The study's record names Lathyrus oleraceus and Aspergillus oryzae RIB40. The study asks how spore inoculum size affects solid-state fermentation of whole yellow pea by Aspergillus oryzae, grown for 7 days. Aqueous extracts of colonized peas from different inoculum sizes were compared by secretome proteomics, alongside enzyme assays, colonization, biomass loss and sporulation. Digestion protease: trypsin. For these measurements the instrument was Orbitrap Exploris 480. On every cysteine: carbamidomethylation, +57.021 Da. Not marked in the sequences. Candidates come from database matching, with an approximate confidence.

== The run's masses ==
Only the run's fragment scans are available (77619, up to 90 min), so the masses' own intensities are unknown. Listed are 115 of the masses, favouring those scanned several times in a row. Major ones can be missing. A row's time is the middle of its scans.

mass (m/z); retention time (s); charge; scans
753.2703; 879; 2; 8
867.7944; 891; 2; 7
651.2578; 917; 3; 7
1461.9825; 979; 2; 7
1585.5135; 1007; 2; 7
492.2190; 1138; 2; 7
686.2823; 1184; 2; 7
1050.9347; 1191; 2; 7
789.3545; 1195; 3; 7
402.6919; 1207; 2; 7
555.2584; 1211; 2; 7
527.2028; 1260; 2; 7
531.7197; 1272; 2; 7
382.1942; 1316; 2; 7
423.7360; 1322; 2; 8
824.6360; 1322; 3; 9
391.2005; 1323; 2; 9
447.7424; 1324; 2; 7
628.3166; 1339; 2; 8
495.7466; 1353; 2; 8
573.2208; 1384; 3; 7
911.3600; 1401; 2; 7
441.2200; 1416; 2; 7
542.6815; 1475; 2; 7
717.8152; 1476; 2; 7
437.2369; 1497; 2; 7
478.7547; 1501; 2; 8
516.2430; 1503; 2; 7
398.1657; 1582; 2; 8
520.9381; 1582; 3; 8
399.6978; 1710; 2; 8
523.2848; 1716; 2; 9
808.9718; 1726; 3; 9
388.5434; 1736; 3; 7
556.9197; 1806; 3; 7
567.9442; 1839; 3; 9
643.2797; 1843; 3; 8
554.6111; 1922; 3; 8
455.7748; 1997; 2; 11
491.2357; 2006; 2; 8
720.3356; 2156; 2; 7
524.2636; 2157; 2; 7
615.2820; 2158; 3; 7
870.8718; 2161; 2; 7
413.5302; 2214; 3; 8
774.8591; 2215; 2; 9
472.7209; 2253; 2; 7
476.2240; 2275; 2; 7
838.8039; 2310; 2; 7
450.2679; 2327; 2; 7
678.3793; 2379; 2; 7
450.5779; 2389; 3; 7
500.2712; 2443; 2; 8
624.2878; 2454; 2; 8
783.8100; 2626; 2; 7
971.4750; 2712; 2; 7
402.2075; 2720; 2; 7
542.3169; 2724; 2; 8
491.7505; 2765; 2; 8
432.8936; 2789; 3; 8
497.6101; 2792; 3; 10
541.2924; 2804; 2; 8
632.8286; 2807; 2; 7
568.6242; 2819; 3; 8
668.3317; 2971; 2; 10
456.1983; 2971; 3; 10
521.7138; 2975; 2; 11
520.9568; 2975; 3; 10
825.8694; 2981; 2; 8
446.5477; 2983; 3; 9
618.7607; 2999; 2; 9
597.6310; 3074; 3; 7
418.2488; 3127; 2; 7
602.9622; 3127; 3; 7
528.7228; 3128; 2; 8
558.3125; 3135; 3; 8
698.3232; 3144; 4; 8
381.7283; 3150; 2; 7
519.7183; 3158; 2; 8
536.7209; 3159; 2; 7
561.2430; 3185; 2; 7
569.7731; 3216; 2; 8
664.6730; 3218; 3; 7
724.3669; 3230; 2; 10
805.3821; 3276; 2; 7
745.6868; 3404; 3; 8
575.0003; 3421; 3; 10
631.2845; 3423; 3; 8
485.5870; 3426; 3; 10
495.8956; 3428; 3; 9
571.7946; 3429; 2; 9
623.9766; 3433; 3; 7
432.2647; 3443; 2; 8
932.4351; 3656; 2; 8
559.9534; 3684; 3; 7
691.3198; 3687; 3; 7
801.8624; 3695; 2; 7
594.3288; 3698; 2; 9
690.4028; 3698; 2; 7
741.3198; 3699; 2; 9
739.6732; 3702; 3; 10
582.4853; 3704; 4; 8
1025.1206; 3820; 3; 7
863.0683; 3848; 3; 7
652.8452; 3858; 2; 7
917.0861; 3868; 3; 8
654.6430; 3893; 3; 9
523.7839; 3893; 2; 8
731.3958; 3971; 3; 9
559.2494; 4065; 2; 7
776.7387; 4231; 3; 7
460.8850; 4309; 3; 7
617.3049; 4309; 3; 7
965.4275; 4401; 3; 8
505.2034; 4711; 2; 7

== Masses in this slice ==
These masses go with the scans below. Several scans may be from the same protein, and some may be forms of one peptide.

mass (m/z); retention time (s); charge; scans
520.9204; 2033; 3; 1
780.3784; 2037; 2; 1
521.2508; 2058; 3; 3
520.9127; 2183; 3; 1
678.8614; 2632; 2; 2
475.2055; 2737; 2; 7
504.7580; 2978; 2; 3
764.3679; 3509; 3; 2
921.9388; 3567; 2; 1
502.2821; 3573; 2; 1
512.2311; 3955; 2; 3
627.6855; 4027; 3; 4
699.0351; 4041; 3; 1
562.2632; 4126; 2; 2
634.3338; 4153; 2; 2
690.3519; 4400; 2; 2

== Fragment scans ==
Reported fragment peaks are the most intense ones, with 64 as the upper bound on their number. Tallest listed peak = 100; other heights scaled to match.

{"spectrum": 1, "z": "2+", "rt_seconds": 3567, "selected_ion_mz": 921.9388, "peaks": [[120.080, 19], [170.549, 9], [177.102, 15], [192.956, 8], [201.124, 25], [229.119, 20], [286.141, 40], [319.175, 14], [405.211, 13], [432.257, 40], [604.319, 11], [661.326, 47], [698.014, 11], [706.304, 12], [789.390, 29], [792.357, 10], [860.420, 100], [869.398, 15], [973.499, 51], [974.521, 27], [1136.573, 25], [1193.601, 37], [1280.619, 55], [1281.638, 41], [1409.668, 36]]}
Top hit: DLGFESGYIAQGGDIGSR via the M+1 peak
ID confidence: 99%
Annotation: 319.175 = y3; 432.257 = y4; 661.326 = y7; 789.390 = y8; 860.420 = y9; 973.499 = y10; 1136.573 = y11; 1193.601 = y12; 1280.619 = y13; 1409.668 = y14; 229.119 = b2; 286.141 = b3; 706.304 = b7; 201.124 = a2; 405.211 = internal GYIA; 120.080 = imm F

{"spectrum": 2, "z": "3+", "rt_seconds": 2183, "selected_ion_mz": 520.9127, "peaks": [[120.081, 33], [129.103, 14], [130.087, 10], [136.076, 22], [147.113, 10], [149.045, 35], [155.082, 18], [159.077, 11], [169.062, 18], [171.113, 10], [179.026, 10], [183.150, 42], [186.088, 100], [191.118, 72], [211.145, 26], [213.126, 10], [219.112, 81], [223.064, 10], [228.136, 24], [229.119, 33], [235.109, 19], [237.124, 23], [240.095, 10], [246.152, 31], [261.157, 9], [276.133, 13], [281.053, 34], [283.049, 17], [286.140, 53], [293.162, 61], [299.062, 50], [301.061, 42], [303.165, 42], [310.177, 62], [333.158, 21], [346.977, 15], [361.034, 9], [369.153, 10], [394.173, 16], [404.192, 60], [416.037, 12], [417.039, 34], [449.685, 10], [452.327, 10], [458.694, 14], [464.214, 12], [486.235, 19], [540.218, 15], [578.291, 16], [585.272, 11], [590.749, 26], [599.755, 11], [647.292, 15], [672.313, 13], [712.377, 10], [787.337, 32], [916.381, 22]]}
Top hit: LGPLTYEN(deam)SHSDAR
ID confidence: 99%
Annotation: 246.152 = y2; 585.272 = y5; 672.313 = y6; 787.337 = y7; 394.173 = y7^2+; 916.381 = y8; 458.694 = y8^2+; 540.218 = y9^2+; 590.749 = y10^2+; 647.292 = y11^2+; 464.214 = y12^3+; 171.113 = b2; 449.685 = y8-H2O^2+; 136.076 = imm Y

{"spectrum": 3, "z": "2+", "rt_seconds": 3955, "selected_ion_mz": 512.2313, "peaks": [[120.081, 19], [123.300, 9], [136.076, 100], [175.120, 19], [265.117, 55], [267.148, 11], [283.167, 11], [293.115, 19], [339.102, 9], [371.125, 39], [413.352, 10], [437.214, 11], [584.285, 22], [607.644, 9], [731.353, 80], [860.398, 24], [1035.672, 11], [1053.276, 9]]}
Top hit: YEFFFDR
ID confidence: 99%
Annotation: 175.120 = y1; 437.214 = y3; 584.285 = y4; 731.353 = y5; 860.398 = y6; 293.115 = b2; 265.117 = a2; 120.081 = imm F; 136.076 = imm Y

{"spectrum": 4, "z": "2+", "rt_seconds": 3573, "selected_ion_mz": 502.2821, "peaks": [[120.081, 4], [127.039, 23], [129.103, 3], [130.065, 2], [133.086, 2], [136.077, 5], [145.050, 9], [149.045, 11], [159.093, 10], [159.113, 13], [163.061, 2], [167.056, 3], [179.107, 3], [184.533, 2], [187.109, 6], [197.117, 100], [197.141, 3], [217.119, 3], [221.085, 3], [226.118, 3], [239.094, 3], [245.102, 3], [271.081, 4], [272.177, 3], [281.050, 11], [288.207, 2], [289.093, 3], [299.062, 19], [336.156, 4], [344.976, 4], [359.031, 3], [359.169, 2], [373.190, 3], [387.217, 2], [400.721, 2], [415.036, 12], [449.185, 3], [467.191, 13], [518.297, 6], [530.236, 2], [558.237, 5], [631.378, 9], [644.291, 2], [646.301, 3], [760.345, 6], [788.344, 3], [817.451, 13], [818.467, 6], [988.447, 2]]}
Top hit: SVWLTEIR
ID confidence: 55%
Annotation: 288.207 = y2; 518.297 = y4; 631.378 = y5; 817.451 = y6; 187.109 = b2; 373.190 = b3; 400.721 = y6-NH3^2+; 159.113 = a2; 159.093 = imm W

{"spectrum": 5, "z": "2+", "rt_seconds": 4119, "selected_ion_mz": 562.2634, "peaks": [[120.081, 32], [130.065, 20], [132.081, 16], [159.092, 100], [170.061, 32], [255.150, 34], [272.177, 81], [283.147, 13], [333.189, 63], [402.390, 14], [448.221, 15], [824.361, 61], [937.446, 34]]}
Top hit: WLNDFDWK
ID confidence: 99%
Annotation: 333.189 = y2; 448.221 = y3; 824.361 = y6; 937.446 = y7; 272.177 = a2; 120.081 = imm F; 159.092 = imm W

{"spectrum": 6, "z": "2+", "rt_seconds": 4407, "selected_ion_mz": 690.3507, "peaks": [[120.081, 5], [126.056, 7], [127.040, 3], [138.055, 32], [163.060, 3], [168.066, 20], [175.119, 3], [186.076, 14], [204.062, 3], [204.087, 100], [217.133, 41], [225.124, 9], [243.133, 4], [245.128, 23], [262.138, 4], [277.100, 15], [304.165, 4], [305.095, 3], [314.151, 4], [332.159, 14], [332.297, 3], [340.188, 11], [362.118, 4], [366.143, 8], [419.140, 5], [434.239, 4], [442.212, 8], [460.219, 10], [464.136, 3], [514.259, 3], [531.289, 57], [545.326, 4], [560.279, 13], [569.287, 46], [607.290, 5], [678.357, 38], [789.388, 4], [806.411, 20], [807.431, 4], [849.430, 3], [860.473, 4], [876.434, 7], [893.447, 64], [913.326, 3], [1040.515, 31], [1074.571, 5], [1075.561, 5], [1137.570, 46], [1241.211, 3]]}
Top hit: (ac)-SLPFSQFPSTAR
ID confidence: 99%
Annotation: 175.119 = y1; 434.239 = y4; 531.289 = y5; 678.357 = y6; 806.411 = y7; 893.447 = y8; 1040.515 = y9; 1137.570 = y10; 569.287 = y10^2+; 243.133 = b2; 340.188 = b3; 514.259 = y5-NH3; 789.388 = y7-NH3; 560.279 = y10-H2O^2+; 225.124 = b2-H2O; 217.133 = internal PF-CO; 245.128 = internal PF; 314.151 = internal PFS-H2O; 332.159 = internal PFS; 460.219 = internal PFSQ; 607.290 = internal PFSQF; 120.081 = imm F

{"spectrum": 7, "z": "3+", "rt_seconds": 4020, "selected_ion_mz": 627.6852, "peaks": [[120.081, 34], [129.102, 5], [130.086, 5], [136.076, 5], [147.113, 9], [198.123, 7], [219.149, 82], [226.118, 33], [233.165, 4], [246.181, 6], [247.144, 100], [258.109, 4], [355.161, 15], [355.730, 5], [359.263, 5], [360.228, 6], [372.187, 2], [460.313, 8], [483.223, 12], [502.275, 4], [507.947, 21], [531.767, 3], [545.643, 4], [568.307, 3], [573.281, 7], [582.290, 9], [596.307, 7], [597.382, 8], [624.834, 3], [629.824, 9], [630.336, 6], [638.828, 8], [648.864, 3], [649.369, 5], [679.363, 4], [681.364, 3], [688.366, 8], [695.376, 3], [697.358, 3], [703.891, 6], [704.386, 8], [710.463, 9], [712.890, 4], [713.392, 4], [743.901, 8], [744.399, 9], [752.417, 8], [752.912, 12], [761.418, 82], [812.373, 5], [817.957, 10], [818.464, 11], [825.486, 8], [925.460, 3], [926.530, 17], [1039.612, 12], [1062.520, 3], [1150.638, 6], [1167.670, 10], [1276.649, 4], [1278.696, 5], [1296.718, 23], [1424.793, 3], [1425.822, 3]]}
Top hit: VFIPQEQLTDLHTLVK
ID confidence: 99%
Annotation: 147.113 = y1; 246.181 = y2; 359.263 = y3; 460.313 = y4; 710.463 = y6; 355.730 = y6^2+; 825.486 = y7; 926.530 = y8; 1039.612 = y9; 1167.670 = y10; 1296.718 = y11; 648.864 = y11^2+; 712.890 = y12^2+; 761.418 = y13^2+; 507.947 = y13^3+; 817.957 = y14^2+; 545.643 = y14^3+; 247.144 = b2; 360.228 = b3; 129.102 = y1-H2O; 130.086 = y1-NH3; 1150.638 = y10-NH3; 1278.696 = y11-H2O; 703.891 = y12-H2O^2+; 752.417 = y13-H2O^2+; 752.912 = y13-NH3^2+; 568.307 = b5-NH3; 697.358 = b6-NH3; 219.149 = a2; 198.123 = internal PQ-CO; 226.118 = internal PQ; 258.109 = internal QE; 355.161 = internal PQE; 483.223 = internal PQEQ; 596.307 = internal PQEQL; 120.081 = imm F; 704.386 = y12-H2O^2+ isotope; 713.392 = y12^2+ isotope; 818.464 = y14^2+ isotope

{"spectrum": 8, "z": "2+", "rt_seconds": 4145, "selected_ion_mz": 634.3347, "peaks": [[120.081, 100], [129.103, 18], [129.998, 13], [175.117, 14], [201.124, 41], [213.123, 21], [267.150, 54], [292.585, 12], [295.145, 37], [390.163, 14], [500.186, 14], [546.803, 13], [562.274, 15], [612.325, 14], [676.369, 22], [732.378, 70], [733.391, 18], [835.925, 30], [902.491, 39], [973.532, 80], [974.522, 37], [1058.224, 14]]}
Top hit: FFAGLGLNCIR
ID confidence: 99%
Annotation: 175.117 = y1; 562.274 = y4; 732.378 = y6; 902.491 = y8; 973.532 = y9; 295.145 = b2; 267.150 = a2; 120.081 = imm F

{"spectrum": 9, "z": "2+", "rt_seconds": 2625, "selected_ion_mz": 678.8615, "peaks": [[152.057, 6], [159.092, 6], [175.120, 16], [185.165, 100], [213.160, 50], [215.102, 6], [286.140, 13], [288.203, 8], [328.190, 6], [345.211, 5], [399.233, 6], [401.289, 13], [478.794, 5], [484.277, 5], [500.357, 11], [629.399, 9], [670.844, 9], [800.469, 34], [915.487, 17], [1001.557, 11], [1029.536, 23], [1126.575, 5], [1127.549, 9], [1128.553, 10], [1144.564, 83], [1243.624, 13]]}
Top hit: IVDNDGNEVLLR
ID confidence: 99%
Annotation: 175.120 = y1; 288.203 = y2; 401.289 = y3; 500.357 = y4; 629.399 = y5; 800.469 = y7; 915.487 = y8; 1029.536 = y9; 1144.564 = y10; 1243.624 = y11; 213.160 = b2; 328.190 = b3; 1127.549 = y10-NH3; 185.165 = a2; 215.102 = internal VD; 1128.553 = y10-NH3 isotope

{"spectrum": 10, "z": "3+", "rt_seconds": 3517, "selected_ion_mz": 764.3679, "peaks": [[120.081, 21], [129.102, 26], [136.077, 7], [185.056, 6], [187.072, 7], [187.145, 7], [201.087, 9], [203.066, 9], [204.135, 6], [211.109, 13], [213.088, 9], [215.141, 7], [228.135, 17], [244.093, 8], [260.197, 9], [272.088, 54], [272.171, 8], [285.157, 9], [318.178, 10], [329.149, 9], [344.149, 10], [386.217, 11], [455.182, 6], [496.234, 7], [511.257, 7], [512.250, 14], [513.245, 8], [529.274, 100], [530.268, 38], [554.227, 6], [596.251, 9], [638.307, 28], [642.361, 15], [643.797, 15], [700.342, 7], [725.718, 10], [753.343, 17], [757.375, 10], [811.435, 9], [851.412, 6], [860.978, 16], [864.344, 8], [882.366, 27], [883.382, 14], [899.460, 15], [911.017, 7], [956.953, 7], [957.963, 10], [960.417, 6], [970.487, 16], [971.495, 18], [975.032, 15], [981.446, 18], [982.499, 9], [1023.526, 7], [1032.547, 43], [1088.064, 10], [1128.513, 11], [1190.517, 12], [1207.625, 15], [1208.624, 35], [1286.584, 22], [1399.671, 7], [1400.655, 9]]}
Top hit: GESTNM(ox)QTLETIAEQIPNNGK
ID confidence: 90%
Annotation: 204.135 = y2; 318.178 = y3; 529.274 = y5; 642.361 = y6; 899.460 = y8; 187.072 = b2; 129.102 = y1-H2O; 512.250 = y5-NH3; 960.417 = b9-H2O; 329.149 = internal AEQ

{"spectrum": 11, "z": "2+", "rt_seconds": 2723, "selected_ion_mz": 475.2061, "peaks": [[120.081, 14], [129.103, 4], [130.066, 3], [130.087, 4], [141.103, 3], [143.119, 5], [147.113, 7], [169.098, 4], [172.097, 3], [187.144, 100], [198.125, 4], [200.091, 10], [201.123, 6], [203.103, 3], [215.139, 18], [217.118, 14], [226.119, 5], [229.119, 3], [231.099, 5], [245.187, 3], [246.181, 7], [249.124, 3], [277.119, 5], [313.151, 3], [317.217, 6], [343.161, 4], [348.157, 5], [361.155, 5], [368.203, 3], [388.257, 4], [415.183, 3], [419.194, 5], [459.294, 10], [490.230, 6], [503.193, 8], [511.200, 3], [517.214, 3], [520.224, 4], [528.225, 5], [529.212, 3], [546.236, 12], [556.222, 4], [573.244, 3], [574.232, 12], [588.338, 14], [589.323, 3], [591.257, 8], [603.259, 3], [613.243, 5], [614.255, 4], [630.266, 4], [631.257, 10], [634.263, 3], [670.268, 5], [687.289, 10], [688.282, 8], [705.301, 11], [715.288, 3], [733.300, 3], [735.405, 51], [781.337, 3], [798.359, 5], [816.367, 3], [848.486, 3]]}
Top hit: no peptide assigned
Part of the spectrum fits: TLFEAAAVK (2+), giving 147.113 = y1; 215.139 = b2; 246.181 = y2; 317.217 = y3; 388.257 = y4; 459.294 = y5; 588.338 = y6; 735.405 = y7; 848.486 = y8

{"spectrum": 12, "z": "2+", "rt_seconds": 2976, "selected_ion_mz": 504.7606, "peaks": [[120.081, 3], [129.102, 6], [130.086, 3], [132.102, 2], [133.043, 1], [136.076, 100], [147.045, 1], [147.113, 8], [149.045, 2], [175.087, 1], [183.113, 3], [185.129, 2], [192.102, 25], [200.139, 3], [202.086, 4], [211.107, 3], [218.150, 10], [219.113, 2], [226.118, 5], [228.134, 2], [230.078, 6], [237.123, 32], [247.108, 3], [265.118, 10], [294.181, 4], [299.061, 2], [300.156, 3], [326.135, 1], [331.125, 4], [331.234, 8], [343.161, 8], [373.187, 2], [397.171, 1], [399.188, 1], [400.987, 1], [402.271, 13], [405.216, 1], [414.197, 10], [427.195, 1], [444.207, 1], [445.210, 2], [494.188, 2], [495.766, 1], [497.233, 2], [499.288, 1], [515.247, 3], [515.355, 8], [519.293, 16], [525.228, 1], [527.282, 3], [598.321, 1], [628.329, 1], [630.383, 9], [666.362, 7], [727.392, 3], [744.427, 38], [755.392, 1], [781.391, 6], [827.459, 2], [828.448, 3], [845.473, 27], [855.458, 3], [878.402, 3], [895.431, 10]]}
Top hit: INDFPQFK
ID confidence: 99%
Annotation: 147.113 = y1; 294.181 = y2; 519.293 = y4; 666.362 = y5; 781.391 = y6; 895.431 = y7; 228.134 = b2; 343.161 = b3; 129.102 = y1-H2O; 130.086 = y1-NH3; 405.216 = y3-NH3; 878.402 = y7-NH3; 211.107 = b2-NH3; 326.135 = b3-NH3; 200.139 = a2; 120.081 = imm F

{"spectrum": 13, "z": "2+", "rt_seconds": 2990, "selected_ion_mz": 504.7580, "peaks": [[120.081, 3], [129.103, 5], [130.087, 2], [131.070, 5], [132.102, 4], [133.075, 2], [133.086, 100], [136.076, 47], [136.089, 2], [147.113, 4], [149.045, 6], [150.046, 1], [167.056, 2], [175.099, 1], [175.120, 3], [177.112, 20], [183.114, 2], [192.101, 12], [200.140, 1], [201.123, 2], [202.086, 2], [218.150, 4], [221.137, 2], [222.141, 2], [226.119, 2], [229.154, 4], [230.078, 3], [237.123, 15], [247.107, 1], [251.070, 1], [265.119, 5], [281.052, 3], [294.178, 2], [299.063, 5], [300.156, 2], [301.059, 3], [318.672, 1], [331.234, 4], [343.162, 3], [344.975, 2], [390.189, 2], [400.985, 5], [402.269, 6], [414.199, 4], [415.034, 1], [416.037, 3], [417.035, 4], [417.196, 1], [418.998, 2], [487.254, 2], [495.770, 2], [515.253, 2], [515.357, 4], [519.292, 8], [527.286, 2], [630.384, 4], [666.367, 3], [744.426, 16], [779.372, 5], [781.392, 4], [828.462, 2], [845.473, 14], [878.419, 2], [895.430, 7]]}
The same precursor as scan 12 and at about the same time. The peaks in common include scan 12's b3, y1, y2, y4, y5, y6 and y7.
Top hit: INDFPQFK
ID confidence: 90%
Annotation: 147.113 = y1; 294.178 = y2; 519.292 = y4; 666.367 = y5; 781.392 = y6; 895.430 = y7; 343.162 = b3; 129.103 = y1-H2O; 130.087 = y1-NH3; 878.419 = y7-NH3; 200.140 = a2; 120.081 = imm F

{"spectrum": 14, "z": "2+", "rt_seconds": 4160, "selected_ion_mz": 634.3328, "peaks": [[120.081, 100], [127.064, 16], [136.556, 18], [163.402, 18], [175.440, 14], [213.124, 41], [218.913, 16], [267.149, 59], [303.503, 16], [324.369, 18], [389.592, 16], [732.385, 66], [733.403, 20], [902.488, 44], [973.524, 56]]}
Same precursor as scan 8 and at about the same time. The peaks in common include that scan's y6, y8 and y9.
Top hit: FFAGLGLNCIR
ID confidence: 90%
Annotation: 732.385 = y6; 902.488 = y8; 973.524 = y9; 267.149 = a2; 120.081 = imm F

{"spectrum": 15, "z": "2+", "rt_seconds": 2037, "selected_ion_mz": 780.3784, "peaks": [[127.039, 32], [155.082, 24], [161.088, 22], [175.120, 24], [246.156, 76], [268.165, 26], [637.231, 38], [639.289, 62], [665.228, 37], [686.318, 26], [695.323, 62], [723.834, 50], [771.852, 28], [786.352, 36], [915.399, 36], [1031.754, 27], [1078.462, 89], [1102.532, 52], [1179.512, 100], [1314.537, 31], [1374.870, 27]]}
Relative to scan 2, the neutral mass is about 0.97 Da lighter. Recurring here: scan 2's y2. Shifted by that mass: that scan's y7 to 786.352, y8 to 915.399.
Top hit: LGPLTYENSHSDAR
ID confidence: 99%
Annotation: 175.120 = y1; 246.156 = y2; 786.352 = y7; 915.399 = y8; 1078.462 = y9; 1179.512 = y10; 695.323 = y12^2+; 723.834 = y13^2+; 268.165 = b3; 686.318 = y12-H2O^2+; 771.852 = prec-NH3^2+; 155.082 = internal GP

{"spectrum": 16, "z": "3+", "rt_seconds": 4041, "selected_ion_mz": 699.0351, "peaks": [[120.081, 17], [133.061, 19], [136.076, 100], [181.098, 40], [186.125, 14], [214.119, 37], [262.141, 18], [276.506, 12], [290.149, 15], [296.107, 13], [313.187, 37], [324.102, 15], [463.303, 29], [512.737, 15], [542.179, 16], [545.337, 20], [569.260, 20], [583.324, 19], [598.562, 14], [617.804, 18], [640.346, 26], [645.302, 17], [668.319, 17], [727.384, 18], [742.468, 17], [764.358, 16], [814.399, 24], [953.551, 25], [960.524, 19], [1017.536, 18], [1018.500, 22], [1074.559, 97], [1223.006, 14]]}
Top hit: HLIVPSLPGYGFSSGPPVDR
ID confidence: 90%
Annotation: 290.149 = y2; 583.324 = y5; 640.346 = y6; 727.384 = y7; 814.399 = y8; 1018.500 = y10; 668.319 = y13^2+; 463.303 = b4; 742.468 = b7-H2O; 120.081 = imm F; 136.076 = imm Y

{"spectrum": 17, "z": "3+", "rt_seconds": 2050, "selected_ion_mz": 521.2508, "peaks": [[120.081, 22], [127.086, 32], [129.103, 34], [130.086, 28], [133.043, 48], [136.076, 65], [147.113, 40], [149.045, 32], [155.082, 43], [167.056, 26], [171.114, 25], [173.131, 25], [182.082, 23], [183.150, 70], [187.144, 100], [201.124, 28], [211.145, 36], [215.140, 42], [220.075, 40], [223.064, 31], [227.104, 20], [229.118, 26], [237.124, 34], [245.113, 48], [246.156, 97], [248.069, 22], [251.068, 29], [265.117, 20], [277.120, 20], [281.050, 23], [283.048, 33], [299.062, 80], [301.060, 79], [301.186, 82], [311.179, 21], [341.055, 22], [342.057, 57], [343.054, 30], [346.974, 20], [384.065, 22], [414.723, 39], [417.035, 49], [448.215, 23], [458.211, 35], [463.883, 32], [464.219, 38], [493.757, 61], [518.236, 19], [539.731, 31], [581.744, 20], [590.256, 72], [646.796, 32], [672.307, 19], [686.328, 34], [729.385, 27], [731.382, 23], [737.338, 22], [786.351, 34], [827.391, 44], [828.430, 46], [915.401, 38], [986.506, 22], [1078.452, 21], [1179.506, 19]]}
Top hit: LGPLTYENSHSDAR via the M+2 peak
ID confidence: 90%
Annotation: 246.156 = y2; 448.215 = y4; 672.307 = y6; 786.351 = y7; 915.401 = y8; 1078.452 = y9; 539.731 = y9^2+; 1179.506 = y10; 590.256 = y10^2+; 646.796 = y11^2+; 463.883 = y12^3+; 171.114 = b2; 581.744 = y10-NH3^2+; 136.076 = imm Y; 464.219 = y12^3+ isotope

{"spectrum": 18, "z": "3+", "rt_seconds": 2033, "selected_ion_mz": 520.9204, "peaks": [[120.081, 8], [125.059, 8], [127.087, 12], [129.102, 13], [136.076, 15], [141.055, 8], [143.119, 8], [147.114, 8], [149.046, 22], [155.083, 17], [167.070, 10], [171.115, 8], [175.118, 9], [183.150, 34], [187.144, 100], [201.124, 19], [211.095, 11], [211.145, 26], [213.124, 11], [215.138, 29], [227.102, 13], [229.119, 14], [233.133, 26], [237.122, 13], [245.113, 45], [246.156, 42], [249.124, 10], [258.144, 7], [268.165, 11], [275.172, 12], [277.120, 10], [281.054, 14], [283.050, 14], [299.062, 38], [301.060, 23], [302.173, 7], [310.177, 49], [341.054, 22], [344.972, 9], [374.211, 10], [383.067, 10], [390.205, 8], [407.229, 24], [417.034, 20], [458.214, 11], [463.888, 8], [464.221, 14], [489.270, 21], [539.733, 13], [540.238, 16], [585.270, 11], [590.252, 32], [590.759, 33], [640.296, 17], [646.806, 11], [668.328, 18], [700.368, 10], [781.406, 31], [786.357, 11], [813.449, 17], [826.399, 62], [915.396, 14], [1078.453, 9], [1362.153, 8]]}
Top hit: LGPLTYENSHSDAR via the M+1 peak
ID confidence: 99%
Annotation: 175.118 = y1; 246.156 = y2; 585.270 = y5; 786.357 = y7; 915.396 = y8; 1078.453 = y9; 539.733 = y9^2+; 590.252 = y10^2+; 646.806 = y11^2+; 171.115 = b2; 268.165 = b3; 143.119 = a2; 136.076 = imm Y; 540.238 = y9^2+ isotope; 590.759 = y10^2+ isotope

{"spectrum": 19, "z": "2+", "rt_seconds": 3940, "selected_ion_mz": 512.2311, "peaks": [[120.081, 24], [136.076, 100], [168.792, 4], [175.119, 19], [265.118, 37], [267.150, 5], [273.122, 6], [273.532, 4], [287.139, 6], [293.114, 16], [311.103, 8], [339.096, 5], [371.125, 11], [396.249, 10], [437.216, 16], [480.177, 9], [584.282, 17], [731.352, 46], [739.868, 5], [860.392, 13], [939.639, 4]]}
Same precursor as scan 3 and at about the same time. The peaks in common include scan 3's b2, y1, y3, y4, y5 and y6.
Top hit: YEFFFDR
ID confidence: 99%
Annotation: 175.119 = y1; 437.216 = y3; 584.282 = y4; 731.352 = y5; 860.392 = y6; 293.114 = b2; 273.122 = y2-NH3; 265.118 = a2; 120.081 = imm F; 136.076 = imm Y

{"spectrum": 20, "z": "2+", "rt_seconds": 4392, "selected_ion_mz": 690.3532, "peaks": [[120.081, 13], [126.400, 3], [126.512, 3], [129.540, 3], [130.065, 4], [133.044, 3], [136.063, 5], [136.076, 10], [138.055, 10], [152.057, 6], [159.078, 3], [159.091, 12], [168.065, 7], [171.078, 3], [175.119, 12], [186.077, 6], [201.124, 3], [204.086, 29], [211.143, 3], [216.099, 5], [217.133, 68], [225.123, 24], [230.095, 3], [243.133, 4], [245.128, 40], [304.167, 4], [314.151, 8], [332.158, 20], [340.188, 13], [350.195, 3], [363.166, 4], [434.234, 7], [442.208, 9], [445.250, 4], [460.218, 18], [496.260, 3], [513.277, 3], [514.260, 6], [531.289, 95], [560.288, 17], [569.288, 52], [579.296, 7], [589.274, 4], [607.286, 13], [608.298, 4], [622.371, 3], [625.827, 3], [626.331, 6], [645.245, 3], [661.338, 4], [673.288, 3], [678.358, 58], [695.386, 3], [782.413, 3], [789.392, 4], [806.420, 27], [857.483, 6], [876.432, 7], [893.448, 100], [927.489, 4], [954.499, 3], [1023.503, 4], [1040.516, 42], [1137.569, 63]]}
Same precursor as scan 6 and at about the same time. Recurring here: that scan's y4, y5, y6, y7, y8, y9, y10 and y10^2+.
Top hit: (ac)-SLPFSQFPSTAR
ID confidence: 99%
Annotation: 175.119 = y1; 434.234 = y4; 531.289 = y5; 678.358 = y6; 806.420 = y7; 893.448 = y8; 1040.516 = y9; 1137.569 = y10; 569.288 = y10^2+; 625.827 = y11^2+; 243.133 = b2; 340.188 = b3; 513.277 = y5-H2O; 514.260 = y5-NH3; 789.392 = y7-NH3; 560.288 = y10-H2O^2+; 225.123 = b2-H2O; 211.143 = internal LP; 216.099 = internal SQ; 217.133 = internal PF-CO; 245.128 = internal PF; 314.151 = internal PFS-H2O; 332.158 = internal PFS; 363.166 = internal FSQ; 460.218 = internal PFSQ; 607.286 = internal PFSQF; 120.081 = imm F

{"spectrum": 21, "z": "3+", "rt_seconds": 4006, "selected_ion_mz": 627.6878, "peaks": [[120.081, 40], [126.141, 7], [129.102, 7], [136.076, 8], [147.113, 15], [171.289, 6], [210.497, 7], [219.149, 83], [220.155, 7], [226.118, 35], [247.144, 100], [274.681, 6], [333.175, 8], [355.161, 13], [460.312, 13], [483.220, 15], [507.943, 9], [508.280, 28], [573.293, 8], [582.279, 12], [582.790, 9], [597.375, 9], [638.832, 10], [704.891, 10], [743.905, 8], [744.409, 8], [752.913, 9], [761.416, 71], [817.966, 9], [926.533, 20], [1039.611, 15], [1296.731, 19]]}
Same precursor as scan 7 and at about the same time. Shared peaks include that scan's b2, y1, y4, y8, y9, y11, y13^2+ and y14^2+.
Top hit: VFIPQEQLTDLHTLVK
ID confidence: 99%
Annotation: 147.113 = y1; 460.312 = y4; 597.375 = y5; 926.533 = y8; 1039.611 = y9; 1296.731 = y11; 761.416 = y13^2+; 817.966 = y14^2+; 247.144 = b2; 129.102 = y1-H2O; 752.913 = y13-NH3^2+; 219.149 = a2; 226.118 = internal PQ; 355.161 = internal PQE; 483.220 = internal PQEQ; 120.081 = imm F

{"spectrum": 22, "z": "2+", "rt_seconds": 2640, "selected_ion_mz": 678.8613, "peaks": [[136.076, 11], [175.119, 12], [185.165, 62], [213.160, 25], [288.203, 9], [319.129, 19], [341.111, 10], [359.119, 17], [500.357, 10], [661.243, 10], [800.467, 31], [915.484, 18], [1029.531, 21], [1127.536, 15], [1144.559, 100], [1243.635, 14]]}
Same precursor as scan 9 and at about the same time. Recurring here: that scan's y1, y2, y4, y7, y8, y9, y10 and y11.
Top hit: IVDNDGNEVLLR
ID confidence: 99%
Annotation: 175.119 = y1; 288.203 = y2; 500.357 = y4; 800.467 = y7; 915.484 = y8; 1029.531 = y9; 1144.559 = y10; 1243.635 = y11; 213.160 = b2; 1127.536 = y10-NH3; 185.165 = a2

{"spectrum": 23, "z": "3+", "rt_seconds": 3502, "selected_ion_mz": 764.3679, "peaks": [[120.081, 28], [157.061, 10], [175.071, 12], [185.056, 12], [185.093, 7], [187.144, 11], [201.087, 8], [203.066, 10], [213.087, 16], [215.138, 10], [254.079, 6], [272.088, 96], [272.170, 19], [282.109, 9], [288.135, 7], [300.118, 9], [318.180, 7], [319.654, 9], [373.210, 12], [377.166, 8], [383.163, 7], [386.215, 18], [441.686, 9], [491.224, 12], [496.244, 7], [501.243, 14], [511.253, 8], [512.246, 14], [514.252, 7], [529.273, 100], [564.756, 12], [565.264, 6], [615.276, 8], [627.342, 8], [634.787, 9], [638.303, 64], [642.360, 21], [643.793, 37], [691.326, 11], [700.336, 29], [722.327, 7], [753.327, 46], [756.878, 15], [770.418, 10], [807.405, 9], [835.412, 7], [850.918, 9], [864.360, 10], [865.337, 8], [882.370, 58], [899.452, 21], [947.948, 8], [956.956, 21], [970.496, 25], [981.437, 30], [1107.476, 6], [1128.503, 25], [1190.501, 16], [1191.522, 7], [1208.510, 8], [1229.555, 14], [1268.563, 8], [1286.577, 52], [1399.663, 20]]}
Same precursor as scan 10 and at about the same time. Shared peaks include that scan's y3, y5, y6 and y8.
Top hit: GESTNM(ox)QTLETIAEQIPNNGK
ID confidence: 90%
Annotation: 318.180 = y3; 529.273 = y5; 642.360 = y6; 770.418 = y7; 899.452 = y8; 970.496 = y9; 865.337 = b8; 1107.476 = b10; 1208.510 = b11; 512.246 = y5-NH3; 1190.501 = b11-H2O

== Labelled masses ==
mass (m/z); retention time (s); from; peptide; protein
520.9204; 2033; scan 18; LGPLTYENSHSDAR via the M+1 peak; DNA, SC005 (Q2UQ56)
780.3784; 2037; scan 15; LGPLTYENSHSDAR; DNA, SC005 (Q2UQ56)
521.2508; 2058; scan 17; LGPLTYENSHSDAR via the M+2 peak; DNA, SC005 (Q2UQ56)
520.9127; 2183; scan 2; LGPLTYEN(deam)SHSDAR; DNA, SC005 (Q2UQ56)
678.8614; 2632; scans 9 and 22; IVDNDGNEVLLR; DNA, SC005 (Q2USH7)
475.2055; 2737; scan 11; unlabelled; -
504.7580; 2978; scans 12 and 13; INDFPQFK; DNA, SC005 (Q2UQ56)
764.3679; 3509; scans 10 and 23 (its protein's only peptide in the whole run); GESTNM(ox)QTLETIAEQIPNNGK; DNA, SC003 (Q2UK24) (rests on one peptide)
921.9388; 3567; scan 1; DLGFESGYIAQGGDIGSR via the M+1 peak; DNA, SC005 (Q2UQ56)
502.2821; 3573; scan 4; SVWLTEIR (uncertain); DNA, SC005 (Q2UQ56), if the peptide is right
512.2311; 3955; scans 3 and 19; YEFFFDR; DNA, SC005 (Q2USH7)
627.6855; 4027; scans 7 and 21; VFIPQEQLTDLHTLVK; DNA, SC005 (Q2UQ56)
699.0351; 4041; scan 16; HLIVPSLPGYGFSSGPPVDR; DNA, SC005 (Q2UQ56)
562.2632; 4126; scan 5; WLNDFDWK; DNA, SC005 (Q2UQ56)
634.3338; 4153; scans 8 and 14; FFAGLGLNCIR; DNA, SC005 (Q2USH7)
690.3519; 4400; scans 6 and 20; (ac)-SLPFSQFPSTAR; DNA, SC005 (Q2UQ56)

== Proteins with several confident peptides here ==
- Scans 1, 2, 5, 6, 7, 12, 13, 15, 16, 17, 18, 20 and 21: 7 peptides of DNA, SC005 (AO090005001384, Q2UQ56). These scans cover residues 2-13, 21-36, 40-53, 68-75, 81-88, 143-162 and 179-196 of its 390 residues. Scan 4 may belong here too.
- Scans 3, 8, 9, 14, 19 and 22: 3 peptides of DNA, SC005 (AO090005000423, Q2USH7). These scans cover residues 13-24, 61-67 and 80-90 of its 206 residues.